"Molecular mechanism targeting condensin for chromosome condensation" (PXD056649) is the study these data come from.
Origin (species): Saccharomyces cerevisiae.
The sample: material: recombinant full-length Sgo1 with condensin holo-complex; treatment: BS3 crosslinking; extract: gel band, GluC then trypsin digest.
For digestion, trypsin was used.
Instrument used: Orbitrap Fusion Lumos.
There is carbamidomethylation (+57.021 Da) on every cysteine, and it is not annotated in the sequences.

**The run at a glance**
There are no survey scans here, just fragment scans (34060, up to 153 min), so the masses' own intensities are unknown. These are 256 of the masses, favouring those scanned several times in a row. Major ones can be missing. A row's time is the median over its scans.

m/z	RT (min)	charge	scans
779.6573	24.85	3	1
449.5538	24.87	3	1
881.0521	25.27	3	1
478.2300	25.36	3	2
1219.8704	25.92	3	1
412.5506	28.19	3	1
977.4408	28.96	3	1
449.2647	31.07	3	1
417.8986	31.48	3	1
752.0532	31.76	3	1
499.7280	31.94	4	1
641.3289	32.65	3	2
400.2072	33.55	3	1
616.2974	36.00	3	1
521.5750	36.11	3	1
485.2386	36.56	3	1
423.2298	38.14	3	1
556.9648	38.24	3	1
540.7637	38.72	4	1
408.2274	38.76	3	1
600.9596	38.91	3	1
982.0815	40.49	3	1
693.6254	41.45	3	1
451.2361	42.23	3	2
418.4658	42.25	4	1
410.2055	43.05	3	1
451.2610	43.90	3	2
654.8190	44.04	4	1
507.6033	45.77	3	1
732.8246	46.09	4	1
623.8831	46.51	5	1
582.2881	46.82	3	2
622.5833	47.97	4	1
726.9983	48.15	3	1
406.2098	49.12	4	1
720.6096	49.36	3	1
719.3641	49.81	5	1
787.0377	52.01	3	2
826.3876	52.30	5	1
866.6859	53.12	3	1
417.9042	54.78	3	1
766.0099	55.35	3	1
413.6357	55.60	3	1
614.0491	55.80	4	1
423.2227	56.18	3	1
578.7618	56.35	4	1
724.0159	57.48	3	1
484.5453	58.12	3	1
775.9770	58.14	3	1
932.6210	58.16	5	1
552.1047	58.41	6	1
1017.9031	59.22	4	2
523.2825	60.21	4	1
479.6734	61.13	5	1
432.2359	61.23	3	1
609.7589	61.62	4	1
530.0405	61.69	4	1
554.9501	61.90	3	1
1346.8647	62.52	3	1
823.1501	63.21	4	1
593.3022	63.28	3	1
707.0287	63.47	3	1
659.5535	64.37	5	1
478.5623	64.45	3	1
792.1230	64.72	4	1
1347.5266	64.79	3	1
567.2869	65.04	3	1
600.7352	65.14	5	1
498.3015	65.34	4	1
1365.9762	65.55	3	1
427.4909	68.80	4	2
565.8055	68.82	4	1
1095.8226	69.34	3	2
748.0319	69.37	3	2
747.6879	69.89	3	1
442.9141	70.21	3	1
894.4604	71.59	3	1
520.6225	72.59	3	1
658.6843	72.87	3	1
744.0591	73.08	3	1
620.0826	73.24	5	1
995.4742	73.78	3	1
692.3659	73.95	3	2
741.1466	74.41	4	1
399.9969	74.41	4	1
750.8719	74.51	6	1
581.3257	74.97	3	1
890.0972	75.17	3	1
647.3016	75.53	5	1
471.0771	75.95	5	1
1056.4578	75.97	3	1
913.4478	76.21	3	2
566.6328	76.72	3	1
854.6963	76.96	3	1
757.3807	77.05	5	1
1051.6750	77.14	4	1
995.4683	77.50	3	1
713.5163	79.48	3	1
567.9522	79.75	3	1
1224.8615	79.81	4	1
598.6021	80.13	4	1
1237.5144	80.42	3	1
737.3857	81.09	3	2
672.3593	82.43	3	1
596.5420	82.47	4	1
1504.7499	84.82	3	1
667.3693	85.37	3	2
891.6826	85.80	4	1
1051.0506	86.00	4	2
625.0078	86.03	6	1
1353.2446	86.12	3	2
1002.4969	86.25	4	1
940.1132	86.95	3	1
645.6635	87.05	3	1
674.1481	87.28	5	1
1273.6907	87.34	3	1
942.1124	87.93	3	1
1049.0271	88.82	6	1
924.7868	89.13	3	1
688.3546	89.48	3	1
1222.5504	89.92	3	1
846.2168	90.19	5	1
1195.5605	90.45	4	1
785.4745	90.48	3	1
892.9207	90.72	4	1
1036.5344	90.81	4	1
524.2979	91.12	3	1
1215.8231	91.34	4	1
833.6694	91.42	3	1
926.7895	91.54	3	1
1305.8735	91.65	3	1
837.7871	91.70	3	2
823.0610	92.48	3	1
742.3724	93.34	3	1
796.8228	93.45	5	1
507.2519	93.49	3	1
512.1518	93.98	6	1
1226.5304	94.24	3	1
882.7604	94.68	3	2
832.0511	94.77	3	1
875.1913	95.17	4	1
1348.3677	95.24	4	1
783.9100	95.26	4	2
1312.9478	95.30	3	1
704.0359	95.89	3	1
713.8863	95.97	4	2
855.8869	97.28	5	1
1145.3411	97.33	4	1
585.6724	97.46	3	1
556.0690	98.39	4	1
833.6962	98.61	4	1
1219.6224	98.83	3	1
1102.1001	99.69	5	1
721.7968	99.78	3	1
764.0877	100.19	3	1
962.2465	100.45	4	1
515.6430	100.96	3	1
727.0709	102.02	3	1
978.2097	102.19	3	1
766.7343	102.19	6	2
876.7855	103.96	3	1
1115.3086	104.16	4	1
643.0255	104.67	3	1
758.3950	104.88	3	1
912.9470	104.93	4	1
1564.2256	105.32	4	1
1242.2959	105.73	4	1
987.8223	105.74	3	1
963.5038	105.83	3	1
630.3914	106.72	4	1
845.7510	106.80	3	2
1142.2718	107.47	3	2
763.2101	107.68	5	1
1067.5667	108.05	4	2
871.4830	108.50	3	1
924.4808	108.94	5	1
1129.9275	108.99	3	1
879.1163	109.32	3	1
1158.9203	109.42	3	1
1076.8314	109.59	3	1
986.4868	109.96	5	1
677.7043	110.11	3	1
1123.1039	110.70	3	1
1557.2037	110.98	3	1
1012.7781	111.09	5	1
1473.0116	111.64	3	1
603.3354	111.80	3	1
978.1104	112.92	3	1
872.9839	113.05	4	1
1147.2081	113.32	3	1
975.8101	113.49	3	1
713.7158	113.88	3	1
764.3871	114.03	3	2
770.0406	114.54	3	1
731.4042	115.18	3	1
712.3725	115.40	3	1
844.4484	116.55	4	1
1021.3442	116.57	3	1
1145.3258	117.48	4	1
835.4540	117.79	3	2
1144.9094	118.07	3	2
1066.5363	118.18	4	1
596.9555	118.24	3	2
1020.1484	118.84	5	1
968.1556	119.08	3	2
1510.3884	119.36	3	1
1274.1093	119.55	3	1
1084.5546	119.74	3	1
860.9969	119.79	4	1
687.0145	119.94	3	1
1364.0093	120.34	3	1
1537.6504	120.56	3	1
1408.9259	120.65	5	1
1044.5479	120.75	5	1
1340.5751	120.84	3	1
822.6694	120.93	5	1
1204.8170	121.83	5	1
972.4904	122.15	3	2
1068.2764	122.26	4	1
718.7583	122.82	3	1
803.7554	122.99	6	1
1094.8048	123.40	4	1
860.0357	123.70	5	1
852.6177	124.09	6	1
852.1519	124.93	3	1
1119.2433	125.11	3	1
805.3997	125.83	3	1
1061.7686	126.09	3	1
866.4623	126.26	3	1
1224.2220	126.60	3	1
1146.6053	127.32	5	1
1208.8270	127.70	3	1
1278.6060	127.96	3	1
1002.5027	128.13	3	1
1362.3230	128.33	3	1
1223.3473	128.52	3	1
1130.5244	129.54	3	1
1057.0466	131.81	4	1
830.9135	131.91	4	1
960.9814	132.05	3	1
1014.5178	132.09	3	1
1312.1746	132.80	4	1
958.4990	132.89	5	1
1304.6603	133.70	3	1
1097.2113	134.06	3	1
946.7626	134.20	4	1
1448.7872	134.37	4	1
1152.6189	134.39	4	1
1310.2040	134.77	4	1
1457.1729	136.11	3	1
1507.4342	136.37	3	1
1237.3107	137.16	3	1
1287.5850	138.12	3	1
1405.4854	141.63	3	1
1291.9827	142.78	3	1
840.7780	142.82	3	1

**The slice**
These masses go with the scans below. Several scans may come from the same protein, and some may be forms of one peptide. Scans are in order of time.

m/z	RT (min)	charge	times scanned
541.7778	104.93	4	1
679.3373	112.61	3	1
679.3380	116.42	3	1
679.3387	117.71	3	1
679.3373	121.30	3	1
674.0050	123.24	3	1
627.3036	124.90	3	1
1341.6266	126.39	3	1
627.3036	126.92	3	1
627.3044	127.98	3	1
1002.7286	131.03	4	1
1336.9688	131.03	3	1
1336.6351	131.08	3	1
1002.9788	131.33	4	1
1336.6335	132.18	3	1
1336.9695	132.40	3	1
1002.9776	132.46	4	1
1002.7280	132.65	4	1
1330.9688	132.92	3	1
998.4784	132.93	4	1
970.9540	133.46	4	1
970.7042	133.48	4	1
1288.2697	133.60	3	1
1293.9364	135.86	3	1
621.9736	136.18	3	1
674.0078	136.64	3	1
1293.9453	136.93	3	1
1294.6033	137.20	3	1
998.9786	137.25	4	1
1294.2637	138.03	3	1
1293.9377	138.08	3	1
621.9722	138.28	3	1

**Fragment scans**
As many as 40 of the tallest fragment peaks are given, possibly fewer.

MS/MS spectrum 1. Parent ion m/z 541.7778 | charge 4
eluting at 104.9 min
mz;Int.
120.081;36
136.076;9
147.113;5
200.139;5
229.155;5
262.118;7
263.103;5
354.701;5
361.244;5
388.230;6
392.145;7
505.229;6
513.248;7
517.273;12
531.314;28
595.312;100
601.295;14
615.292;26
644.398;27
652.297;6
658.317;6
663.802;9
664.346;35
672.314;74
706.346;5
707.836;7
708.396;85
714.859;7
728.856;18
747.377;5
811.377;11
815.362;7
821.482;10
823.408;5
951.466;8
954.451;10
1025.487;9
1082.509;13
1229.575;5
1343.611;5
Call: KRFDEFMAGFNIISM[+15.9949]TLK (high)
Matched peaks: imm(F) at 120.081, y1+ at 147.113, int(FN) at 262.118, y6++ at 354.701, y3+ at 361.244, b8++ at 513.248, y5-CH4SO+ at 531.314, y5+ at 595.312, b10++ at 615.292, y6-CH4SO+ at 644.398, b11-NH3++ at 663.802, b11++ at 672.314, y6+ at 708.396, b12++ at 728.856, y7+ at 821.482, b6+ at 823.408, b7+ at 954.451, b8+ at 1025.487, b9+ at 1082.509, b10+ at 1229.575, b11+ at 1343.611
Probably mixed in: FDEIFYM[+15.9949]FENVR [z=3] - b2+ at 263.103, y3+ at 388.230, b3+ at 392.145, b4+ at 505.229, y4+ at 517.273, b5+ at 652.297, y6+ at 811.377, b6+ at 815.362

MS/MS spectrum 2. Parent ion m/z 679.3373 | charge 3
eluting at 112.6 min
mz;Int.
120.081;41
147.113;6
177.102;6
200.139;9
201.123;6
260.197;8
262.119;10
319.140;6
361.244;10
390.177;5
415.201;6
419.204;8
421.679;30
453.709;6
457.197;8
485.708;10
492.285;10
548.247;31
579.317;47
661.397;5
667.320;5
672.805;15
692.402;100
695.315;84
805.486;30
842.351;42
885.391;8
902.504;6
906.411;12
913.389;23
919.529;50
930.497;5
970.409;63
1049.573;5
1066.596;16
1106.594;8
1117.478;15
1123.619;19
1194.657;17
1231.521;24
Relative to scan 1, the neutral mass is about 128.09 Da lighter. Recurring here: scan 1's y1+ and y3+. Shifted by that mass: scan 1's b6+ to 695.315 (b5+ here).
Call: RFDEFM[+15.9949]AGFNIISMTLK (high)
Matched peaks: imm(F) at 120.081, y1+ at 147.113, int(IS) at 201.123, y2+ at 260.197, int(FN) at 262.119, int(GFN) at 319.140, y3+ at 361.244, int(AGFN) at 390.177, b3+ at 419.204, b6++ at 421.679, b7++ at 457.197, b8++ at 485.708, y4+ at 492.285, b4+ at 548.247, y5+ at 579.317, a5+ at 667.320, b11++ at 672.805, y6+ at 692.402, b5+ at 695.315, y7+ at 805.486, b6+ at 842.351, a7+ at 885.391, y8-NH3+ at 902.504, b8-CH4SO+ at 906.411, b7+ at 913.389, y8+ at 919.529, b8+ at 970.409, y9-NH3+ at 1049.573, y9+ at 1066.596, y10-NH3+ at 1106.594, b9+ at 1117.478, y10+ at 1123.619, y11+ at 1194.657, b10+ at 1231.521

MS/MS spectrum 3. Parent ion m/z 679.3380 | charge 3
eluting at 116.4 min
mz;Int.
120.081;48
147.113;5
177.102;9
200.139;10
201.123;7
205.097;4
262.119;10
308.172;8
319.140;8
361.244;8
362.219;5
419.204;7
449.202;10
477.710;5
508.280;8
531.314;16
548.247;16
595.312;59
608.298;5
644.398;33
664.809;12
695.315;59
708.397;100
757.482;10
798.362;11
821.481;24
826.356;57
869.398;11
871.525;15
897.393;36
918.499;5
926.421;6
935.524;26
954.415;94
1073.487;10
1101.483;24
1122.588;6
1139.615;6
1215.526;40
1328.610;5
Same precursor as scan 2, but 4 min later. A modification may sit on another residue here, which would move the fragments between the two sites. The peaks in common include that scan's b3+, b4+, b5+, y1+ and y3+.
Call: RFDEFMAGFNIISM[+15.9949]TLK (high)
Matched peaks: imm(F) at 120.081, y1+ at 147.113, int(GF-CO) at 177.102, int(IS) at 201.123, int(GF) at 205.097, int(FN) at 262.119, int(GFN) at 319.140, y3+ at 361.244, b3+ at 419.204, b7++ at 449.202, b8++ at 477.710, y4+ at 508.280, y5-CH4SO+ at 531.314, b4+ at 548.247, y5+ at 595.312, y6-CH4SO+ at 644.398, b11++ at 664.809, b5+ at 695.315, y6+ at 708.397, y7-CH4SO+ at 757.482, a6+ at 798.362, y7+ at 821.481, b6+ at 826.356, a7+ at 869.398, y8-CH4SO+ at 871.525, b7+ at 897.393, y8-NH3+ at 918.499, a8+ at 926.421, y8+ at 935.524, b8+ at 954.415, a9+ at 1073.487, b9+ at 1101.483, y10-NH3+ at 1122.588, y10+ at 1139.615, b10+ at 1215.526, b11+ at 1328.610

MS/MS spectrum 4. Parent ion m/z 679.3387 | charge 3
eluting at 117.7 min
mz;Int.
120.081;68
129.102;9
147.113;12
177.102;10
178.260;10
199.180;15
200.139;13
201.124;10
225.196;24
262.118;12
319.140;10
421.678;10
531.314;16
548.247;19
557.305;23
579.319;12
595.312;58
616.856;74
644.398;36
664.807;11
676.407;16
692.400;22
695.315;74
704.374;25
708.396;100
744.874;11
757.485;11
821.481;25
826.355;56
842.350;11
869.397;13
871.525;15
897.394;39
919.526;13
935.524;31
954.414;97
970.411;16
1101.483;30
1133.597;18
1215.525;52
Same precursor as scan 3. Recurring here: scan 3's b9+, b10+, b11++, y1+, y5+, y6+, y7+ and y8+.
Call: RFDEFMAGFNIISM[+15.9949]TLK (high)
Matched peaks: imm(F) at 120.081, y1-H2O+ at 129.102, y1+ at 147.113, int(IS) at 201.124, int(FN) at 262.118, int(GFN) at 319.140, y5-CH4SO+ at 531.314, b4+ at 548.247, y5+ at 595.312, y6-CH4SO+ at 644.398, b11++ at 664.807, b5+ at 695.315, y6+ at 708.396, y7-CH4SO+ at 757.485, y7+ at 821.481, b6+ at 826.355, a7+ at 869.397, y8-CH4SO+ at 871.525, b7+ at 897.394, y8+ at 935.524, b8+ at 954.414, b9+ at 1101.483, b10+ at 1215.525

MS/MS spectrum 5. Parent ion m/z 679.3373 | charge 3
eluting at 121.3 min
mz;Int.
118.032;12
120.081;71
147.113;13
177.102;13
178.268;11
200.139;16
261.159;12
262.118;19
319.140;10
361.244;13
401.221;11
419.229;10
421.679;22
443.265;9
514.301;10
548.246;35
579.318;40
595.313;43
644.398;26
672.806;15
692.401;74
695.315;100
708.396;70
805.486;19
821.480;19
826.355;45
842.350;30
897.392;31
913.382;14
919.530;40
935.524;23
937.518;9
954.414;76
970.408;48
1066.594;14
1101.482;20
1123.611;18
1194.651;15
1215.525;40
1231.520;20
Same precursor as scan 2, but 9 min later. Shared peaks include scan 2's y3+, y5+, y6+, y7+, y8+, y9+, y10+ and y11+.
Call: RFDEFM[+15.9949]AGFNIISMTLK (high)
Matched peaks: imm(F) at 120.081, y1+ at 147.113, int(FN) at 262.118, int(GFN) at 319.140, y3+ at 361.244, b6++ at 421.679, b4+ at 548.246, y5+ at 579.318, b11++ at 672.806, y6+ at 692.401, b5+ at 695.315, y7+ at 805.486, b6+ at 842.350, b7+ at 913.382, y8+ at 919.530, b8+ at 970.408, y9+ at 1066.594, y10+ at 1123.611, y11+ at 1194.651, b10+ at 1231.520

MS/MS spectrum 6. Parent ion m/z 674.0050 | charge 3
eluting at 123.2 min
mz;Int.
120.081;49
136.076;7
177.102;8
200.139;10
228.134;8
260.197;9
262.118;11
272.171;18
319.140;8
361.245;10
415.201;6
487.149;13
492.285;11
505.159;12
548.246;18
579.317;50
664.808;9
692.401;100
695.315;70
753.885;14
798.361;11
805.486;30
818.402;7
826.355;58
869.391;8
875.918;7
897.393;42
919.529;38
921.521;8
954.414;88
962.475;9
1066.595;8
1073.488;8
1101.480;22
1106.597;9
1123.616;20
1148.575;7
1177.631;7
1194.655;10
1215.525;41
Against scan 2, the neutral mass is about 16.00 Da lighter. Recurring here: that scan's y4+, y5+, y6+, y7+, y8+, y9+, y10+ and y11+. Shifted by that mass: scan 2's b6+ to 826.355, b7+ to 897.393, b8+ to 954.414, b9+ to 1101.480, b10+ to 1215.525.
Call: RFDEFMAGFNIISMTLK (high)
Matched peaks: imm(F) at 120.081, int(NI-CO) at 200.139, int(NI) at 228.134, y2+ at 260.197, int(FN) at 262.118, int(GFN) at 319.140, y3+ at 361.245, y4+ at 492.285, b4+ at 548.246, y5+ at 579.317, b11++ at 664.808, y6+ at 692.401, b5+ at 695.315, a6+ at 798.361, y7+ at 805.486, b6+ at 826.355, b7+ at 897.393, y8+ at 919.529, b8+ at 954.414, y9+ at 1066.595, a9+ at 1073.488, b9+ at 1101.480, y10-NH3+ at 1106.597, y10+ at 1123.616, y11-NH3+ at 1177.631, y11+ at 1194.655, b10+ at 1215.525

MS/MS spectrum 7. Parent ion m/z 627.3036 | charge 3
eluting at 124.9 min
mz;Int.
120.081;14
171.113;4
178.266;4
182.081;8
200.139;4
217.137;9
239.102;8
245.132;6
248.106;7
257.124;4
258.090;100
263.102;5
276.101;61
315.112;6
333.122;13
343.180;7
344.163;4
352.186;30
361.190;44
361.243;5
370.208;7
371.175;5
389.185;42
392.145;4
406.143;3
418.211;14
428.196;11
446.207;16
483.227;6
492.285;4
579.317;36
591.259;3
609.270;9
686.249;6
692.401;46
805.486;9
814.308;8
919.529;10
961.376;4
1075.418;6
Compared with scan 2, the neutral mass is about 156.10 Da lighter. Recurring here: that scan's y3+, y4+, y5+, y6+, y7+ and y8+. Moved by the same mass: that scan's b3+ to 263.102 (b2+ here), b4+ to 392.145 (b3+ here), b6+ to 686.249 (b5+ here), b8+ to 814.308 (b7+ here), b9+ to 961.376 (b8+ here).
Call: FDEFM[+15.9949]AGFNIISMTLK (high)
Matched peaks: imm(F) at 120.081, b2+ at 263.102, int(M[+15.9949]AG) at 276.101, y3+ at 361.243, b3+ at 392.145, y4+ at 492.285, y5+ at 579.317, b5+ at 686.249, y6+ at 692.401, y7+ at 805.486, b7+ at 814.308, y8+ at 919.529, b8+ at 961.376, b9+ at 1075.418

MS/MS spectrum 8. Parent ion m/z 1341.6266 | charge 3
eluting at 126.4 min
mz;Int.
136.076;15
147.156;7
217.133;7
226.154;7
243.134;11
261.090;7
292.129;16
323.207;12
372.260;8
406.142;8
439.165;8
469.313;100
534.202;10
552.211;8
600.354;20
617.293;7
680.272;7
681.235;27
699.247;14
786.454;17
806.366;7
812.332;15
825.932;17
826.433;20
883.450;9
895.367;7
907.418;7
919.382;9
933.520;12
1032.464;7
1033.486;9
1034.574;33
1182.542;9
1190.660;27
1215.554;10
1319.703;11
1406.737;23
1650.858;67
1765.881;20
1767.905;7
Call: EMYQM[+15.9949]ITM[+15.9949]GGNAELELVDSLDPFSEGVTFSVMPPKK (fairly high)
Matched peaks: imm(Y) at 136.076, int(PK) at 226.154, int(EL) at 243.134, b2+ at 261.090, int(YQ) at 292.129, int(PPK) at 323.207, y3+ at 372.260, b3-H2O+ at 406.142, int(YQM[+15.9949]) at 439.165, y4+ at 469.313, b4-H2O+ at 534.202, b4+ at 552.211, y5+ at 600.354, int(PFSEGV) at 617.293, b5-H2O+ at 681.235, b5+ at 699.247, y7+ at 786.454, b6+ at 812.332, y15++ at 825.932, y15++ isotope at 826.433, y16++ at 883.450, b7-H2O+ at 895.367, y8+ at 933.520, y9+ at 1034.574, y11+ at 1190.660, y12+ at 1319.703, y13+ at 1406.737, y15+ at 1650.858, y16+ at 1765.881

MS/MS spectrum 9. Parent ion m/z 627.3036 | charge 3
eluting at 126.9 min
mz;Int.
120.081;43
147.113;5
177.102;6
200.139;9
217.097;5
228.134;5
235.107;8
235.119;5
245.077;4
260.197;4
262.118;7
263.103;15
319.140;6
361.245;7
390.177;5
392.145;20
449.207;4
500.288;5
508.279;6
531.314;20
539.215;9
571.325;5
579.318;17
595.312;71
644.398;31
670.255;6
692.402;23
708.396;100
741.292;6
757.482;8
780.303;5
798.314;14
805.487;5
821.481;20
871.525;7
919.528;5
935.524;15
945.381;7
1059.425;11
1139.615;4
The same precursor as scan 7, but 2 min later. A modification may sit on another residue here, which would move the fragments between the two sites. Recurring here: that scan's b2+, b3+ and y3+.
Call: FDEFMAGFNIISM[+15.9949]TLK (high)
Matched peaks: imm(F) at 120.081, y1+ at 147.113, int(NI-CO) at 200.139, int(NI) at 228.134, a2+ at 235.107, int(DE) at 245.077, y2+ at 260.197, int(FN) at 262.118, b2+ at 263.103, int(GFN) at 319.140, y3+ at 361.245, int(AGFN) at 390.177, b3+ at 392.145, int(ISM[+15.9949]T) at 449.207, y4+ at 508.279, y5-CH4SO+ at 531.314, b4+ at 539.215, y5+ at 595.312, y6-CH4SO+ at 644.398, b5+ at 670.255, y6+ at 708.396, b6+ at 741.292, y7-CH4SO+ at 757.482, b7-H2O+ at 780.303, b7+ at 798.314, y7+ at 821.481, y8-CH4SO+ at 871.525, y8+ at 935.524, b8+ at 945.381, b9+ at 1059.425, y10+ at 1139.615

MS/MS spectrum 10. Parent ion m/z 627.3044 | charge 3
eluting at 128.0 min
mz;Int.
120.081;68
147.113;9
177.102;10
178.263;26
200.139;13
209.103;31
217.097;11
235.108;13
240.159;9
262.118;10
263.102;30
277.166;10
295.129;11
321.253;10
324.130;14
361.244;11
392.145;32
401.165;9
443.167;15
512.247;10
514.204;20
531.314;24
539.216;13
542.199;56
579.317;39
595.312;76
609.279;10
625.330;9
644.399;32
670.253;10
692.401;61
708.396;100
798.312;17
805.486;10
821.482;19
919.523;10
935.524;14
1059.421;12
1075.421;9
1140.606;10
Same precursor as scan 7, but 3 min later. A modification may sit on another residue here, which would move the fragments between the two sites. Recurring here: scan 7's b2+, b3+ and y3+.
Call: FDEFMAGFNIISM[+15.9949]TLK (high)
Matched peaks: imm(F) at 120.081, y1+ at 147.113, a2+ at 235.108, int(FN) at 262.118, b2+ at 263.102, y3+ at 361.244, b3+ at 392.145, y5-CH4SO+ at 531.314, b4+ at 539.216, y5+ at 595.312, y6-CH4SO+ at 644.399, b5+ at 670.253, y6+ at 708.396, b7+ at 798.312, y7+ at 821.482, y8+ at 935.524, b9+ at 1059.421

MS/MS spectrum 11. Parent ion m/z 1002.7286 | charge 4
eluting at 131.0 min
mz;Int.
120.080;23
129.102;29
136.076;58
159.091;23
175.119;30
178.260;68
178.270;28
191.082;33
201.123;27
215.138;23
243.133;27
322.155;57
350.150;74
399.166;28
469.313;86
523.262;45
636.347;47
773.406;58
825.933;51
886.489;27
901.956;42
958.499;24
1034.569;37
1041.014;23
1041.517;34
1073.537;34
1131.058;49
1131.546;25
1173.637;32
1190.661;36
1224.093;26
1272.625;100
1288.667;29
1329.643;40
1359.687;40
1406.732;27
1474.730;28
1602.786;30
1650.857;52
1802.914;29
Call: EMYQM[+15.9949]ITMGGNAELELVDSLDPFSEGVTFSVMPPKK with an M+1 precursor (very low) or EMYQMITM[+15.9949]GGNAELELVDSLDPFSEGVTFSVMPPKK with an M+1 precursor (very low) or EM[+15.9949]YQMITMGGNAELELVDSLDPFSEGVTFSVMPPKK with an M+1 precursor (very low)
Matched peaks for the leading candidate: imm(F) at 120.080, y1-H2O+ at 129.102, imm(Y) at 136.076, y4+ at 469.313, y15++ at 825.933, y9+ at 1034.569, y19++ at 1041.014, y19++ isotope at 1041.517, y11-NH3+ at 1173.637, y11+ at 1190.661, y25-NH3++ at 1359.687, y13+ at 1406.732, y15+ at 1650.857

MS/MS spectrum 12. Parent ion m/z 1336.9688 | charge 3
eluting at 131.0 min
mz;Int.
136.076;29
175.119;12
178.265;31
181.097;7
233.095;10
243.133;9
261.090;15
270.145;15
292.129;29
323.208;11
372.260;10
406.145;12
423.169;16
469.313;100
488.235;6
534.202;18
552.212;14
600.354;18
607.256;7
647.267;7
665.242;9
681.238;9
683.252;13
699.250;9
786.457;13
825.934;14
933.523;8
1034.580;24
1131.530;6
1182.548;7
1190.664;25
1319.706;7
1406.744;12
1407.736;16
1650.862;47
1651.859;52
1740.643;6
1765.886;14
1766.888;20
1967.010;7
Call: EMYQMITM[+15.9949]GGNAELELVDSLDPFSEGVTFSVMPPKK with an M+2 precursor (medium) or EMYQM[+15.9949]ITMGGNAELELVDSLDPFSEGVTFSVMPPKK with an M+2 precursor (very low)
Matched peaks for the leading candidate: imm(Y) at 136.076, a2+ at 233.095, int(EL) at 243.133, b2+ at 261.090, int(YQ) at 292.129, int(PPK) at 323.208, y3+ at 372.260, b3-H2O+ at 406.145, int(MYQ) at 423.169, y4+ at 469.313, b4-H2O+ at 534.202, b4+ at 552.212, y5+ at 600.354, b5-H2O+ at 665.242, b5+ at 683.252, y7+ at 786.457, y15++ at 825.934, y8+ at 933.523, y9+ at 1034.580, y11+ at 1190.664, y12+ at 1319.706, y13+ at 1406.744, y13+ isotope at 1407.736, y15+ at 1650.862, y15+ isotope at 1651.859, y16+ at 1765.886, y16+ isotope at 1766.888

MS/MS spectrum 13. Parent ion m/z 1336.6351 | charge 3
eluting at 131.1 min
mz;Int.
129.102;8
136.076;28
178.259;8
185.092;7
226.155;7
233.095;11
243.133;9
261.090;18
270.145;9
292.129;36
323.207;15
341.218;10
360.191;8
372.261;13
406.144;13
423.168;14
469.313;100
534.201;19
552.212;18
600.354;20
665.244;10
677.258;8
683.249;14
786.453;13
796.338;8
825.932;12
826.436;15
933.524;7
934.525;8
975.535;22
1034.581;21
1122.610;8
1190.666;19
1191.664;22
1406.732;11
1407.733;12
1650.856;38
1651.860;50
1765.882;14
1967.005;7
Call: EMYQMITM[+15.9949]GGNAELELVDSLDPFSEGVTFSVMPPKK with an M+1 precursor (fairly high)
Matched peaks: y1-H2O+ at 129.102, imm(Y) at 136.076, int(PK) at 226.155, a2+ at 233.095, int(EL) at 243.133, b2+ at 261.090, int(YQ) at 292.129, int(PPK) at 323.207, y3+ at 372.261, b3-H2O+ at 406.144, int(MYQ) at 423.168, y4+ at 469.313, b4-H2O+ at 534.201, b4+ at 552.212, y5+ at 600.354, b5-H2O+ at 665.244, b5+ at 683.249, y7+ at 786.453, b6+ at 796.338, y15++ at 825.932, y15++ isotope at 826.436, y8+ at 933.524, y8+ isotope at 934.525, y11+ at 1190.666, y11+ isotope at 1191.664, y13+ at 1406.732, y13+ isotope at 1407.733, y15+ at 1650.856, y15+ isotope at 1651.860, y16+ at 1765.882

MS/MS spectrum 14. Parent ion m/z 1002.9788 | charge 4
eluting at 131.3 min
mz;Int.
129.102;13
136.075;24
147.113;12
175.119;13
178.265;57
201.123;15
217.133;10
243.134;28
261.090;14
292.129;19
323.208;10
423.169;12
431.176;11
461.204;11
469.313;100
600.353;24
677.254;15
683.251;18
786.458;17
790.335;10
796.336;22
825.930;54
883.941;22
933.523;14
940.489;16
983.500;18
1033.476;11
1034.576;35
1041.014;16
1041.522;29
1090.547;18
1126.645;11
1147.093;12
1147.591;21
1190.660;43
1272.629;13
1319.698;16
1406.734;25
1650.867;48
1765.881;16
Call: EMYQMITM[+15.9949]GGNAELELVDSLDPFSEGVTFSVMPPKK with an M+2 precursor (fairly high)
Matched peaks: y1-H2O+ at 129.102, imm(Y) at 136.075, y1+ at 147.113, int(SL) at 201.123, int(EL) at 243.134, b2+ at 261.090, int(YQ) at 292.129, int(PPK) at 323.208, int(MYQ) at 423.169, int(DSLD) at 431.176, int(PFSE) at 461.204, y4+ at 469.313, y5+ at 600.353, b5+ at 683.251, y7+ at 786.458, b6+ at 796.336, y15++ at 825.930, y8+ at 933.523, y18++ at 983.500, y9+ at 1034.576, y19++ at 1041.014, y19++ isotope at 1041.522, y20++ at 1090.547, y21++ at 1147.093, y21++ isotope at 1147.591, y11+ at 1190.660, y12+ at 1319.698, y13+ at 1406.734, y15+ at 1650.867, y16+ at 1765.881

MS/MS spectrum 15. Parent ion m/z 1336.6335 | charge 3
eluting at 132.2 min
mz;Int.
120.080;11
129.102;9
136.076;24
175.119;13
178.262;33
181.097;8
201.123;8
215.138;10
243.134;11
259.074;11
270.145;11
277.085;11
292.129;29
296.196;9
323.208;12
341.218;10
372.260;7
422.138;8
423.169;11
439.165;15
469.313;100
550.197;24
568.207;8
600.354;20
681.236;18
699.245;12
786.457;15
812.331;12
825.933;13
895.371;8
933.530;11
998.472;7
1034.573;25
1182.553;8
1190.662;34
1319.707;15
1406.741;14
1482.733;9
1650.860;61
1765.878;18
Call: EM[+15.9949]YQMITMGGNAELELVDSLDPFSEGVTFSVMPPKK with an M+1 precursor (medium) or EM[+15.9949]YQMITMGGN[+0.9840]AELELVDSLDPFSEGVTFSVMPPKK (very low)
Matched peaks for the leading candidate: imm(F) at 120.080, y1-H2O+ at 129.102, imm(Y) at 136.076, int(SL) at 201.123, int(IT) at 215.138, int(EL) at 243.134, b2-H2O+ at 259.074, b2+ at 277.085, int(YQ) at 292.129, int(PPK) at 323.208, y3+ at 372.260, b3-H2O+ at 422.138, int(YQM) at 423.169, int(M[+15.9949]YQ) at 439.165, y4+ at 469.313, b4-H2O+ at 550.197, b4+ at 568.207, y5+ at 600.354, b5-H2O+ at 681.236, b5+ at 699.245, y7+ at 786.457, b6+ at 812.331, y15++ at 825.933, b7-H2O+ at 895.371, y8+ at 933.530, y9+ at 1034.573, y11+ at 1190.662, y12+ at 1319.707, y13+ at 1406.741, y15+ at 1650.860, y16+ at 1765.878

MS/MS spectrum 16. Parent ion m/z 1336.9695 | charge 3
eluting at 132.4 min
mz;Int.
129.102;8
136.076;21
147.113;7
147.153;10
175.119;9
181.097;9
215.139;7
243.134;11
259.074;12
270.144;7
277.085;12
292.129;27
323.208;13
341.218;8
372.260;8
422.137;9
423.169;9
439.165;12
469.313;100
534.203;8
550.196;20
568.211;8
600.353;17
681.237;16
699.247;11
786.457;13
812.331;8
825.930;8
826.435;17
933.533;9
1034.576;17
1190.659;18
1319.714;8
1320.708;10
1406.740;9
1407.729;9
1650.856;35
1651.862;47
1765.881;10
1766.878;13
Call: EM[+15.9949]YQMITMGGNAELELVDSLDPFSEGVTFSVMPPKK with an M+2 precursor (fairly high)
Matched peaks: y1-H2O+ at 129.102, imm(Y) at 136.076, y1+ at 147.113, int(IT) at 215.139, int(EL) at 243.134, b2-H2O+ at 259.074, b2+ at 277.085, int(YQ) at 292.129, int(PPK) at 323.208, y3+ at 372.260, b3-H2O+ at 422.137, int(YQM) at 423.169, int(M[+15.9949]YQ) at 439.165, y4+ at 469.313, b4-H2O+ at 550.196, b4+ at 568.211, y5+ at 600.353, b5-H2O+ at 681.237, b5+ at 699.247, y7+ at 786.457, b6+ at 812.331, y15++ at 825.930, y15++ isotope at 826.435, y9+ at 1034.576, y11+ at 1190.659, y12+ at 1319.714, y12+ isotope at 1320.708, y13+ at 1406.740, y15+ at 1650.856, y15+ isotope at 1651.862, y16+ at 1765.881, y16+ isotope at 1766.878

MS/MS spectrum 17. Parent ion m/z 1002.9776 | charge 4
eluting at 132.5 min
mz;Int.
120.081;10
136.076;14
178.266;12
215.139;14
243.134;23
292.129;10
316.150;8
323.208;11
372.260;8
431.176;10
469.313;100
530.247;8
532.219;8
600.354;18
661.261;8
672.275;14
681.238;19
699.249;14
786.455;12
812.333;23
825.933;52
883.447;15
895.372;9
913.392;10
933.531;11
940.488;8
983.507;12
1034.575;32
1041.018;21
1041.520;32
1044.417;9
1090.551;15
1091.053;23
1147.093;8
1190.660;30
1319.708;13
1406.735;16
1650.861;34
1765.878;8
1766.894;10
Call: EMYQM[+15.9949]ITMGGNAELELVDSLDPFSEGVTFSVMPPKK with an M+2 precursor (low) or EM[+15.9949]YQMITMGGNAELELVDSLDPFSEGVTFSVMPPKK with an M+2 precursor (low)
Matched peaks for the leading candidate: imm(F) at 120.081, imm(Y) at 136.076, int(IT) at 215.139, int(EL) at 243.134, int(YQ) at 292.129, int(DSL) at 316.150, int(PPK) at 323.208, y3+ at 372.260, int(DSLD) at 431.176, y4+ at 469.313, y5+ at 600.354, b5-H2O+ at 681.238, b5+ at 699.249, y7+ at 786.455, b6+ at 812.333, y15++ at 825.933, y16++ at 883.447, b7-H2O+ at 895.372, y8+ at 933.531, y18++ at 983.507, y9+ at 1034.575, y19++ at 1041.018, y19++ isotope at 1041.520, b8+ at 1044.417, y20++ at 1090.551, y20++ isotope at 1091.053, y21++ at 1147.093, y11+ at 1190.660, y12+ at 1319.708, y13+ at 1406.735, y15+ at 1650.861, y16+ at 1765.878, y16+ isotope at 1766.894

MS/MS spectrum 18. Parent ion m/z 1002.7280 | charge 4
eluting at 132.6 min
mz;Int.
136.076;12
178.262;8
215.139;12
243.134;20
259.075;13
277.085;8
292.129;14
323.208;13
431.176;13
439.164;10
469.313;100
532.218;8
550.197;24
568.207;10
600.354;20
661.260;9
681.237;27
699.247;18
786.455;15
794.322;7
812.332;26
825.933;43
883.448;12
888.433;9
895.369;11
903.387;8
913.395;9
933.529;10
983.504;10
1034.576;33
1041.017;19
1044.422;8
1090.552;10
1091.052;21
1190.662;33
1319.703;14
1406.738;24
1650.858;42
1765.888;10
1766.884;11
Call: EM[+15.9949]YQMITMGGNAELELVDSLDPFSEGVTFSVMPPKK with an M+1 precursor (high)
Matched peaks: imm(Y) at 136.076, int(IT) at 215.139, int(EL) at 243.134, b2-H2O+ at 259.075, b2+ at 277.085, int(YQ) at 292.129, int(PPK) at 323.208, int(DSLD) at 431.176, int(M[+15.9949]YQ) at 439.164, y4+ at 469.313, b4-H2O+ at 550.197, b4+ at 568.207, y5+ at 600.354, b5-H2O+ at 681.237, b5+ at 699.247, y7+ at 786.455, b6-H2O+ at 794.322, b6+ at 812.332, y15++ at 825.933, y16++ at 883.448, b7-H2O+ at 895.369, y8+ at 933.529, y18++ at 983.504, y9+ at 1034.576, y19++ at 1041.017, b8+ at 1044.422, y20++ at 1090.552, y20++ isotope at 1091.052, y11+ at 1190.662, y12+ at 1319.703, y13+ at 1406.738, y15+ at 1650.858, y16+ at 1765.888, y16+ isotope at 1766.884

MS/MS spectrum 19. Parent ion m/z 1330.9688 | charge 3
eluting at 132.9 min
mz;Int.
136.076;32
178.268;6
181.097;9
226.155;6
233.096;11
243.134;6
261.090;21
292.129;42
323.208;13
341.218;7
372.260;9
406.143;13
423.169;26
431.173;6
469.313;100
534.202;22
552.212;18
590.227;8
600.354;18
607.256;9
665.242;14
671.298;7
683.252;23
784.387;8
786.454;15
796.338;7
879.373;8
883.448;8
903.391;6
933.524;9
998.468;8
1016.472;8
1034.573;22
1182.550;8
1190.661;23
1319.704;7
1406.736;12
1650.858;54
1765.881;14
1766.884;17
Relative to scan 8, this peptide measures about 31.97 Da lighter. Recurring here: scan 8's y8+, y9+, y11+, y12+, y13+, y15+, y16+ and y16++.
Call: EMYQMITMGGNAELELVDSLDPFSEGVTFSVMPPKK (fairly high)
Matched peaks: imm(Y) at 136.076, int(PK) at 226.155, a2+ at 233.096, int(EL) at 243.134, b2+ at 261.090, int(YQ) at 292.129, int(PPK) at 323.208, y3+ at 372.260, b3-H2O+ at 406.143, int(MYQ) at 423.169, y4+ at 469.313, b4-H2O+ at 534.202, b4+ at 552.212, y5+ at 600.354, b5-H2O+ at 665.242, b5+ at 683.252, y7+ at 786.454, b6+ at 796.338, b7-H2O+ at 879.373, y16++ at 883.448, y8+ at 933.524, y9+ at 1034.573, y11+ at 1190.661, y12+ at 1319.704, y13+ at 1406.736, y15+ at 1650.858, y16+ at 1765.881, y16+ isotope at 1766.884

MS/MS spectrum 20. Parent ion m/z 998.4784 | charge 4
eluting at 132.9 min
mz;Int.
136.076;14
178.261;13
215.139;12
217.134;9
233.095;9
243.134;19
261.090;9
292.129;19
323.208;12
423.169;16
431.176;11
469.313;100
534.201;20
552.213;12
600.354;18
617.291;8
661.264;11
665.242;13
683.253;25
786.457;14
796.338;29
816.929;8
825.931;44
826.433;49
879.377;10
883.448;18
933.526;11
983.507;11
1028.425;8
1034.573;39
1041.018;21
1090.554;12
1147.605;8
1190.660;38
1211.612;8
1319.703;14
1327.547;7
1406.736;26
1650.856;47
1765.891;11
The same neutral mass as scan 19, at another charge and at about the same time. Recurring here: that scan's y8+, y9+, y11+, y12+, y13+, y15+, y16+ and y16++.
Call: EMYQMITMGGNAELELVDSLDPFSEGVTFSVMPPKK (high)
Matched peaks: imm(Y) at 136.076, int(IT) at 215.139, a2+ at 233.095, int(EL) at 243.134, b2+ at 261.090, int(YQ) at 292.129, int(PPK) at 323.208, int(MYQ) at 423.169, int(DSLD) at 431.176, y4+ at 469.313, b4-H2O+ at 534.201, b4+ at 552.213, y5+ at 600.354, int(PFSEGV) at 617.291, b5-H2O+ at 665.242, b5+ at 683.253, y7+ at 786.457, b6+ at 796.338, y15-H2O++ at 816.929, y15++ at 825.931, y15++ isotope at 826.433, b7-H2O+ at 879.377, y16++ at 883.448, y8+ at 933.526, y18++ at 983.507, b8+ at 1028.425, y9+ at 1034.573, y19++ at 1041.018, y20++ at 1090.554, y11+ at 1190.660, y22++ at 1211.612, y12+ at 1319.703, b12+ at 1327.547, y13+ at 1406.736, y15+ at 1650.856, y16+ at 1765.891

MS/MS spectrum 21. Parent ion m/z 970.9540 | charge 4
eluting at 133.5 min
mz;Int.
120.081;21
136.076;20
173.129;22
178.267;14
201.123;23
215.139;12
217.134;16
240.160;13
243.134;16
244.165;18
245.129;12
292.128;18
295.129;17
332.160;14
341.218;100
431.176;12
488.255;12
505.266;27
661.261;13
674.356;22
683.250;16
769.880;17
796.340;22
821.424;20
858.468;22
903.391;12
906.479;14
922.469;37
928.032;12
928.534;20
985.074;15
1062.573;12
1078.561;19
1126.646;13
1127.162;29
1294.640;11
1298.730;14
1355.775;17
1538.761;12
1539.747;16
Call: EMYQMITMGGNAELELVDSLDPFSEGVTFSVM[+15.9949]PPK with an M+2 precursor (fairly high)
Matched peaks: imm(F) at 120.081, imm(Y) at 136.076, int(SL-CO) at 173.129, int(SL) at 201.123, int(IT) at 215.139, int(PF-CO) at 217.134, int(EL) at 243.134, y2+ at 244.165, int(PF) at 245.129, int(YQ) at 292.128, int(PFS) at 332.160, y3+ at 341.218, int(DSLD) at 431.176, y4+ at 488.255, y6+ at 674.356, b5+ at 683.250, y14++ at 769.880, b6+ at 796.340, y7+ at 821.424, y8-CH4SO+ at 858.468, y8+ at 922.469, y10+ at 1078.561, y12+ at 1294.640, y14+ at 1538.761

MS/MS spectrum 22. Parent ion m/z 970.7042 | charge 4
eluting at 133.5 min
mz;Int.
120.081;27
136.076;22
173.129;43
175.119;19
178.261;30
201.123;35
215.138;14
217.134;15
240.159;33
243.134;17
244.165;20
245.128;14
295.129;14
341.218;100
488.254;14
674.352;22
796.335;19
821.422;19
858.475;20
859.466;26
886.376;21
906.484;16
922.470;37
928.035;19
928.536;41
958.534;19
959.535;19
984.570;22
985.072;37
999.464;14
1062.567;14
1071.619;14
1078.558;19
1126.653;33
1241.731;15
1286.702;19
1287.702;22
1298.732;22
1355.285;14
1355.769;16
Call: EMYQMITMGGNAELELVDSLDPFSEGVTFSVM[+15.9949]PPK with an M+1 precursor (low)
Matched peaks: imm(F) at 120.081, imm(Y) at 136.076, y2+ at 244.165, y3+ at 341.218, y4+ at 488.254, y6+ at 674.352, b6+ at 796.335, y7+ at 821.422, y8-CH4SO+ at 858.475, y8+ at 922.470, y10+ at 1078.558

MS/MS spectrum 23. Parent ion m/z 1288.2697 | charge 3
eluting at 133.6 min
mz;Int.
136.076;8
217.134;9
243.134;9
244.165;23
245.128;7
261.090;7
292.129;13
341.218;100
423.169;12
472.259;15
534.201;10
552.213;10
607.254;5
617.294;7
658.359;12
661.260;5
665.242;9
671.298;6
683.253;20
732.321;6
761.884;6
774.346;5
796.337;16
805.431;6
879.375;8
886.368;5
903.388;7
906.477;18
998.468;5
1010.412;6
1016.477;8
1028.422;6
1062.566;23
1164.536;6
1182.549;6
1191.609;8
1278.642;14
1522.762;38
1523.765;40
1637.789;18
Against scan 20, this peptide measures about 128.10 Da lighter. The peaks in common include scan 20's b2+, b4+, b5+, b6+ and b8+. Shifted by that mass: that scan's y4+ to 341.218 (y3+ here), y5+ to 472.259 (y4+ here), y7+ to 658.359 (y6+ here), y8+ to 805.431 (y7+ here), y9+ to 906.477 (y8+ here).
Call: EMYQMITMGGNAELELVDSLDPFSEGVTFSVMPPK (fairly high)
Matched peaks: imm(Y) at 136.076, int(PF-CO) at 217.134, int(EL) at 243.134, y2+ at 244.165, int(PF) at 245.128, b2+ at 261.090, int(YQ) at 292.129, y3+ at 341.218, int(MYQ) at 423.169, y4+ at 472.259, b4-H2O+ at 534.201, b4+ at 552.213, int(PFSEGV) at 617.294, y6+ at 658.359, b5-H2O+ at 665.242, b5+ at 683.253, y14++ at 761.884, b6+ at 796.337, y7+ at 805.431, b7-H2O+ at 879.375, y8+ at 906.477, b8-H2O+ at 1010.412, b8+ at 1028.422, y10+ at 1062.566, y11+ at 1191.609, y12+ at 1278.642, y14+ at 1522.762, y14+ isotope at 1523.765, y15+ at 1637.789

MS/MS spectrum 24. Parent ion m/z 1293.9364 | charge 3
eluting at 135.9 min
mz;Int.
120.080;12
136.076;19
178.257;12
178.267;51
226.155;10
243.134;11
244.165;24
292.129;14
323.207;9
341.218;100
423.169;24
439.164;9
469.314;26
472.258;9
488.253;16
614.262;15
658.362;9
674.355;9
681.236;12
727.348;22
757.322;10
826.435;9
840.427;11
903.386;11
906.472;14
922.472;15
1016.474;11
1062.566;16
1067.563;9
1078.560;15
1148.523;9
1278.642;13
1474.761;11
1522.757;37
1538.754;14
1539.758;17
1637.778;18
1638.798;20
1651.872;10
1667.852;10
Call: EMYQM[+15.9949]ITMGGNAELELVDSLDPFSEGVTFSVMPPK with an M+1 precursor (medium) or EM[+15.9949]YQMITMGGNAELELVDSLDPFSEGVTFSVMPPK with an M+1 precursor (very low)
Matched peaks for the leading candidate: imm(F) at 120.080, imm(Y) at 136.076, y2-H2O+ at 226.155, int(EL) at 243.134, y2+ at 244.165, int(YQ) at 292.129, y3-H2O+ at 323.207, y3+ at 341.218, int(MYQ) at 423.169, int(YQM[+15.9949]) at 439.164, y4+ at 472.258, y6+ at 658.362, b5-H2O+ at 681.236, y8+ at 906.472, y10+ at 1062.566, y12+ at 1278.642, y14+ at 1522.757, y15+ at 1637.778

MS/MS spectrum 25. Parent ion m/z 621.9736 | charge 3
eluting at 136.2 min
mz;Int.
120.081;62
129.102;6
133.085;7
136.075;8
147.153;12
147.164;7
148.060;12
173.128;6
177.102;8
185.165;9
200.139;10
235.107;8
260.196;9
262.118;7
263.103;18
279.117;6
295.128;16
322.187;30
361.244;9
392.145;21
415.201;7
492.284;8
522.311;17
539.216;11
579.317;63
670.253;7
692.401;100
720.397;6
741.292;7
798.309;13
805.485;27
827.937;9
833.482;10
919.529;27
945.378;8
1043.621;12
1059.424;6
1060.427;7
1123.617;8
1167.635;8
Compared with scan 7, this peptide measures about 15.99 Da lighter. Recurring here: that scan's b2+, b3+, y3+, y4+, y5+, y6+, y7+ and y8+. Moved by the same mass: scan 7's b5+ to 670.253, b7+ to 798.309, b8+ to 945.378, b9+ to 1059.424.
Call: FDEFMAGFNIISMTLK (high)
Matched peaks: imm(F) at 120.081, y1-H2O+ at 129.102, a2+ at 235.107, y2+ at 260.196, int(FN) at 262.118, b2+ at 263.103, int(FM) at 279.117, y3+ at 361.244, b3+ at 392.145, y4+ at 492.284, b4+ at 539.216, y5+ at 579.317, b5+ at 670.253, y6+ at 692.401, b6+ at 741.292, b7+ at 798.309, y7+ at 805.485, y8+ at 919.529, b8+ at 945.378, b9+ at 1059.424, b9+ isotope at 1060.427, y10+ at 1123.617

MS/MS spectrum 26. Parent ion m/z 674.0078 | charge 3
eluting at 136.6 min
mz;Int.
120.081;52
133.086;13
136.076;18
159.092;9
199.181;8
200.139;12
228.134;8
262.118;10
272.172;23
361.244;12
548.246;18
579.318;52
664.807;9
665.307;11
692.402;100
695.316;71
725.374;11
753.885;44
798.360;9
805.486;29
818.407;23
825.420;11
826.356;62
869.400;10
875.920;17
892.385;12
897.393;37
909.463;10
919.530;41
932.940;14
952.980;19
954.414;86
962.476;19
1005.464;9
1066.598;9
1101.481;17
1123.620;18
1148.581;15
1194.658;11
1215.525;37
The same precursor as scan 6, but 13 min later. The peaks in common include that scan's y3+, y5+, y6+, y7+, y8+, y9+, y10+ and y11+.
Call: RFDEFMAGFNIISMTLK (high)
Matched peaks: imm(F) at 120.081, int(NI-CO) at 200.139, int(NI) at 228.134, int(FN) at 262.118, y3+ at 361.244, b4+ at 548.246, y5+ at 579.318, b11++ at 664.807, b11++ isotope at 665.307, y6+ at 692.402, b5+ at 695.316, a6+ at 798.360, y7+ at 805.486, b6+ at 826.356, a7+ at 869.400, b7+ at 897.393, y8+ at 919.530, b8+ at 954.414, y9+ at 1066.598, b9+ at 1101.481, y10+ at 1123.620, y11+ at 1194.658, b10+ at 1215.525

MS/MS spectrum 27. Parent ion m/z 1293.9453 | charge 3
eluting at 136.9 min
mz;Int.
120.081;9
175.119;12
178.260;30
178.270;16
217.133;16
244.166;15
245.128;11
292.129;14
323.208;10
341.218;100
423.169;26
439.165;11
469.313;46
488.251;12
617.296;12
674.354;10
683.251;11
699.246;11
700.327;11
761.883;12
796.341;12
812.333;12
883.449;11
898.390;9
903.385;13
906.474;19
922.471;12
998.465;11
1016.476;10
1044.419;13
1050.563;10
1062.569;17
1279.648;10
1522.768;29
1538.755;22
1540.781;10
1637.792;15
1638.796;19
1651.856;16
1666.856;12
Call: EMYQM[+15.9949]ITMGGNAELELVDSLDPFSEGVTFSVMPPK with an M+1 precursor (low) or EMYQMITM[+15.9949]GGNAELELVDSLDPFSEGVTFSVMPPK with an M+1 precursor (very low) or EM[+15.9949]YQMITMGGNAELELVDSLDPFSEGVTFSVMPPK with an M+1 precursor (very low)
Matched peaks for the leading candidate: imm(F) at 120.081, y2+ at 244.166, y3-H2O+ at 323.208, y3+ at 341.218, int(MYQ) at 423.169, int(YQM[+15.9949]) at 439.165, int(PFSEGV) at 617.296, b5+ at 699.246, y14++ at 761.883, b6+ at 812.333, y8+ at 906.474, b8+ at 1044.419, y10+ at 1062.569, y14+ at 1522.768, y15+ at 1637.792, y15+ isotope at 1638.796

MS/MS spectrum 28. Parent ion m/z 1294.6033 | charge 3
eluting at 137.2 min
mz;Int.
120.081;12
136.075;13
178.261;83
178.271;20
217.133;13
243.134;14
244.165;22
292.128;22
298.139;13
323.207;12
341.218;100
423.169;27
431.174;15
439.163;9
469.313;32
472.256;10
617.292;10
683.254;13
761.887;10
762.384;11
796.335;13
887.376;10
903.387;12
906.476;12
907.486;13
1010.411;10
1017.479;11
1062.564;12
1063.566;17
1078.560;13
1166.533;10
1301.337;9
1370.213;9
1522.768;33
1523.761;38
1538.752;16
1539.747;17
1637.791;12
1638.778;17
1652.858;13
Call: EMYQMITM[+15.9949]GGNAELELVDSLDPFSEGVTFSVMPPK with an M+3 precursor (fairly high)
Matched peaks: imm(F) at 120.081, imm(Y) at 136.075, y2+ at 244.165, y3-H2O+ at 323.207, y3+ at 341.218, int(MYQ) at 423.169, int(DSLD) at 431.174, y4+ at 472.256, int(PFSEGV) at 617.292, b5+ at 683.254, y14++ at 761.887, y14++ isotope at 762.384, b6+ at 796.335, y8+ at 906.476, y8+ isotope at 907.486, y10+ at 1062.564, y10+ isotope at 1063.566, y14+ at 1522.768, y14+ isotope at 1523.761, y15+ at 1637.791

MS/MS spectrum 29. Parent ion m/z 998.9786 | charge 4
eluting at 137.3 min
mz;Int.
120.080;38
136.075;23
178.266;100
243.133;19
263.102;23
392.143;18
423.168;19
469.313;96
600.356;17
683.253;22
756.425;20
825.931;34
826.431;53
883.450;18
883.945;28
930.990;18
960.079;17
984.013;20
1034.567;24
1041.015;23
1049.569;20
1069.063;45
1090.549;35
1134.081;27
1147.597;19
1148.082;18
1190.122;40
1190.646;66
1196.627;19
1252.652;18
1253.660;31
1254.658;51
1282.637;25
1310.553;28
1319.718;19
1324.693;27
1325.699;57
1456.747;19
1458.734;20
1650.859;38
Call: EMYQMITMGGNAELELVDSLDPFSEGVTFSVMPPKK with an M+2 precursor (fairly high)
Matched peaks: imm(F) at 120.080, imm(Y) at 136.075, int(MYQ) at 423.168, y4+ at 469.313, y5+ at 600.356, b5+ at 683.253, y15++ at 825.931, y15++ isotope at 826.431, y16++ at 883.450, y16++ isotope at 883.945, y17-H2O++ at 930.990, y9+ at 1034.567, y19++ at 1041.015, y20++ at 1090.549, y11+ at 1190.646, y12+ at 1319.718, y15+ at 1650.859

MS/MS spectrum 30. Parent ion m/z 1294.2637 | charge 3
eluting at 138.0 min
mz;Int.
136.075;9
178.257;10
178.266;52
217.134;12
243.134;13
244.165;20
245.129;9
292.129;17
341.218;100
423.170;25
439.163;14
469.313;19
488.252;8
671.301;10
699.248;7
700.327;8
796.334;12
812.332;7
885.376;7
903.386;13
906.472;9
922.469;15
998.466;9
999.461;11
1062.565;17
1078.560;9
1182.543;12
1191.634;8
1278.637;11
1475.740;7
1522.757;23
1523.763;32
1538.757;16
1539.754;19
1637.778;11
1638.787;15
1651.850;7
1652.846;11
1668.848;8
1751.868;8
Call: EMYQM[+15.9949]ITMGGN[+0.9840]AELELVDSLDPFSEGVTFSVMPPK with an M+1 precursor (medium) or EMYQM[+15.9949]ITMGGNAELELVDSLDPFSEGVTFSVMPPK with an M+2 precursor (very low)
Matched peaks for the leading candidate: imm(Y) at 136.075, y2+ at 244.165, y3+ at 341.218, int(MYQ) at 423.170, int(YQM[+15.9949]) at 439.163, b5+ at 699.248, b6+ at 812.332, y8+ at 906.472, y10+ at 1062.565, y12+ at 1278.637, y14+ at 1522.757, y14+ isotope at 1523.763, y15+ at 1637.778, y15+ isotope at 1638.787

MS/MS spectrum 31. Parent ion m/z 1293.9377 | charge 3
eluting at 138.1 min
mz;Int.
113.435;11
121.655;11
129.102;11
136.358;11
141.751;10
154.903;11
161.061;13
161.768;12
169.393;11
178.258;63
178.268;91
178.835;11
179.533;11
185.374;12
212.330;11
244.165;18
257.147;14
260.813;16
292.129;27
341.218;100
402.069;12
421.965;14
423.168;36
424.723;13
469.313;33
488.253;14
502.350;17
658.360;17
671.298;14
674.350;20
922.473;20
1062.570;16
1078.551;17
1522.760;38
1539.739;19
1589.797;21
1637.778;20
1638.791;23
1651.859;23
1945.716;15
Call: EMYQM[+15.9949]ITMGGNAELELVDSLDPFSEGVTFSVMPPK with an M+1 precursor (very low) or EMYQMITMGGNAELELVDSLDPFSEGVTFSVM[+15.9949]PPK with an M+1 precursor (very low) or EMYQMITM[+15.9949]GGNAELELVDSLDPFSEGVTFSVMPPK with an M+1 precursor (very low)
Matched peaks for the leading candidate: y1-H2O+ at 129.102, y2+ at 244.165, y3+ at 341.218, int(MYQ) at 423.168, y6+ at 658.360, y10+ at 1062.570, y14+ at 1522.760, y15+ at 1637.778, y15+ isotope at 1638.791

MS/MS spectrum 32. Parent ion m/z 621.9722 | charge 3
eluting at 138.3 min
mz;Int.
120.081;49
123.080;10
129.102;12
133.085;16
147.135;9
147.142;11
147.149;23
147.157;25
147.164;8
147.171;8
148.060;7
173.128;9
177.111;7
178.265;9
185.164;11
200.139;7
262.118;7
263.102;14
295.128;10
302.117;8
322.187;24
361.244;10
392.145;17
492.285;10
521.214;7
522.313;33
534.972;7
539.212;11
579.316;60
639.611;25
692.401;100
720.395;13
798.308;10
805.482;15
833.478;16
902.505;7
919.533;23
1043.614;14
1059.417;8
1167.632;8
Same precursor as scan 25, but 2 min later. The peaks in common include scan 25's b7+, b9+, y3+, y4+, y5+, y6+, y7+ and y8+.
Call: FDEFMAGFNIISMTLK (high)
Matched peaks: imm(F) at 120.081, y1-H2O+ at 129.102, int(FN) at 262.118, b2+ at 263.102, y3+ at 361.244, b3+ at 392.145, y4+ at 492.285, b4+ at 539.212, y5+ at 579.316, y6+ at 692.401, b7+ at 798.308, y7+ at 805.482, y8-NH3+ at 902.505, y8+ at 919.533, b9+ at 1059.417

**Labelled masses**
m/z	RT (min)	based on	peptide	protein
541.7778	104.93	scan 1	KRFDEFMAGFNIISM[+15.9949]TLK	SMC4
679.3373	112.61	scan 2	RFDEFM[+15.9949]AGFNIISMTLK	SMC4
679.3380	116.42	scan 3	RFDEFMAGFNIISM[+15.9949]TLK	SMC4
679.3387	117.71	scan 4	RFDEFMAGFNIISM[+15.9949]TLK	SMC4
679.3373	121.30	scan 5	RFDEFM[+15.9949]AGFNIISMTLK	SMC4
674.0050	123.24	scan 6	RFDEFMAGFNIISMTLK	SMC4
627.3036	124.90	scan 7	FDEFM[+15.9949]AGFNIISMTLK	SMC4
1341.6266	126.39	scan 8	EMYQM[+15.9949]ITM[+15.9949]GGNAELELVDSLDPFSEGVTFSVMPPKK	SMC4
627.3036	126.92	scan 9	FDEFMAGFNIISM[+15.9949]TLK	SMC4
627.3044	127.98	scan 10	FDEFMAGFNIISM[+15.9949]TLK	SMC4
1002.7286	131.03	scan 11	EMYQM[+15.9949]ITMGGNAELELVDSLDPFSEGVTFSVMPPKK with an M+1 precursor (only a guess)	SMC4, if the peptide is right
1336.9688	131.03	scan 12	EMYQMITM[+15.9949]GGNAELELVDSLDPFSEGVTFSVMPPKK with an M+2 precursor (site uncertain)	SMC4
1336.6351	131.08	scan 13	EMYQMITM[+15.9949]GGNAELELVDSLDPFSEGVTFSVMPPKK with an M+1 precursor	SMC4
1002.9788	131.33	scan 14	EMYQMITM[+15.9949]GGNAELELVDSLDPFSEGVTFSVMPPKK with an M+2 precursor	SMC4
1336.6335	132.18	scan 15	EM[+15.9949]YQMITMGGNAELELVDSLDPFSEGVTFSVMPPKK with an M+1 precursor (uncertain)	SMC4
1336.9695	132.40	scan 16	EM[+15.9949]YQMITMGGNAELELVDSLDPFSEGVTFSVMPPKK with an M+2 precursor	SMC4
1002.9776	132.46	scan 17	EMYQM[+15.9949]ITMGGNAELELVDSLDPFSEGVTFSVMPPKK with an M+2 precursor (site uncertain)	SMC4
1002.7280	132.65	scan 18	EM[+15.9949]YQMITMGGNAELELVDSLDPFSEGVTFSVMPPKK with an M+1 precursor	SMC4
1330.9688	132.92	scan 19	EMYQMITMGGNAELELVDSLDPFSEGVTFSVMPPKK	SMC4
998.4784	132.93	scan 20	EMYQMITMGGNAELELVDSLDPFSEGVTFSVMPPKK	SMC4
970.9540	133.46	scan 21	EMYQMITMGGNAELELVDSLDPFSEGVTFSVM[+15.9949]PPK with an M+2 precursor	SMC4
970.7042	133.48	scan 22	EMYQMITMGGNAELELVDSLDPFSEGVTFSVM[+15.9949]PPK with an M+1 precursor (uncertain)	SMC4, if the peptide is right
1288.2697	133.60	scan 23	EMYQMITMGGNAELELVDSLDPFSEGVTFSVMPPK	SMC4
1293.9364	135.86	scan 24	EMYQM[+15.9949]ITMGGNAELELVDSLDPFSEGVTFSVMPPK with an M+1 precursor (site uncertain)	SMC4
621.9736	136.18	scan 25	FDEFMAGFNIISMTLK	SMC4
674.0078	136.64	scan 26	RFDEFMAGFNIISMTLK	SMC4
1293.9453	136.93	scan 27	EMYQM[+15.9949]ITMGGNAELELVDSLDPFSEGVTFSVMPPK with an M+1 precursor (site uncertain)	SMC4
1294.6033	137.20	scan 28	EMYQMITM[+15.9949]GGNAELELVDSLDPFSEGVTFSVMPPK with an M+3 precursor	SMC4
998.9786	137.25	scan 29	EMYQMITMGGNAELELVDSLDPFSEGVTFSVMPPKK with an M+2 precursor	SMC4
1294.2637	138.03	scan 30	EMYQM[+15.9949]ITMGGN[+0.9840]AELELVDSLDPFSEGVTFSVMPPK with an M+1 precursor (uncertain)	SMC4
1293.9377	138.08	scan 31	EMYQM[+15.9949]ITMGGNAELELVDSLDPFSEGVTFSVMPPK with an M+1 precursor (only a guess)	SMC4, if the peptide is right
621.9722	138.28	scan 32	FDEFMAGFNIISMTLK	SMC4

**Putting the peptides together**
- Scans 1, 2, 3, 4, 5, 6, 7, 8, 9, 10, 12, 13, 14, 15, 16, 17, 18, 19, 20, 21, 23, 24, 25, 26, 27, 28, 29, 30 and 32: 5 peptides of Structural maintenance of chromosomes protein 4 (SMC4, Q12267). These scans cover residues 1262-1315 of its 1418 residues. Scans 11, 22 and 31 may belong here too.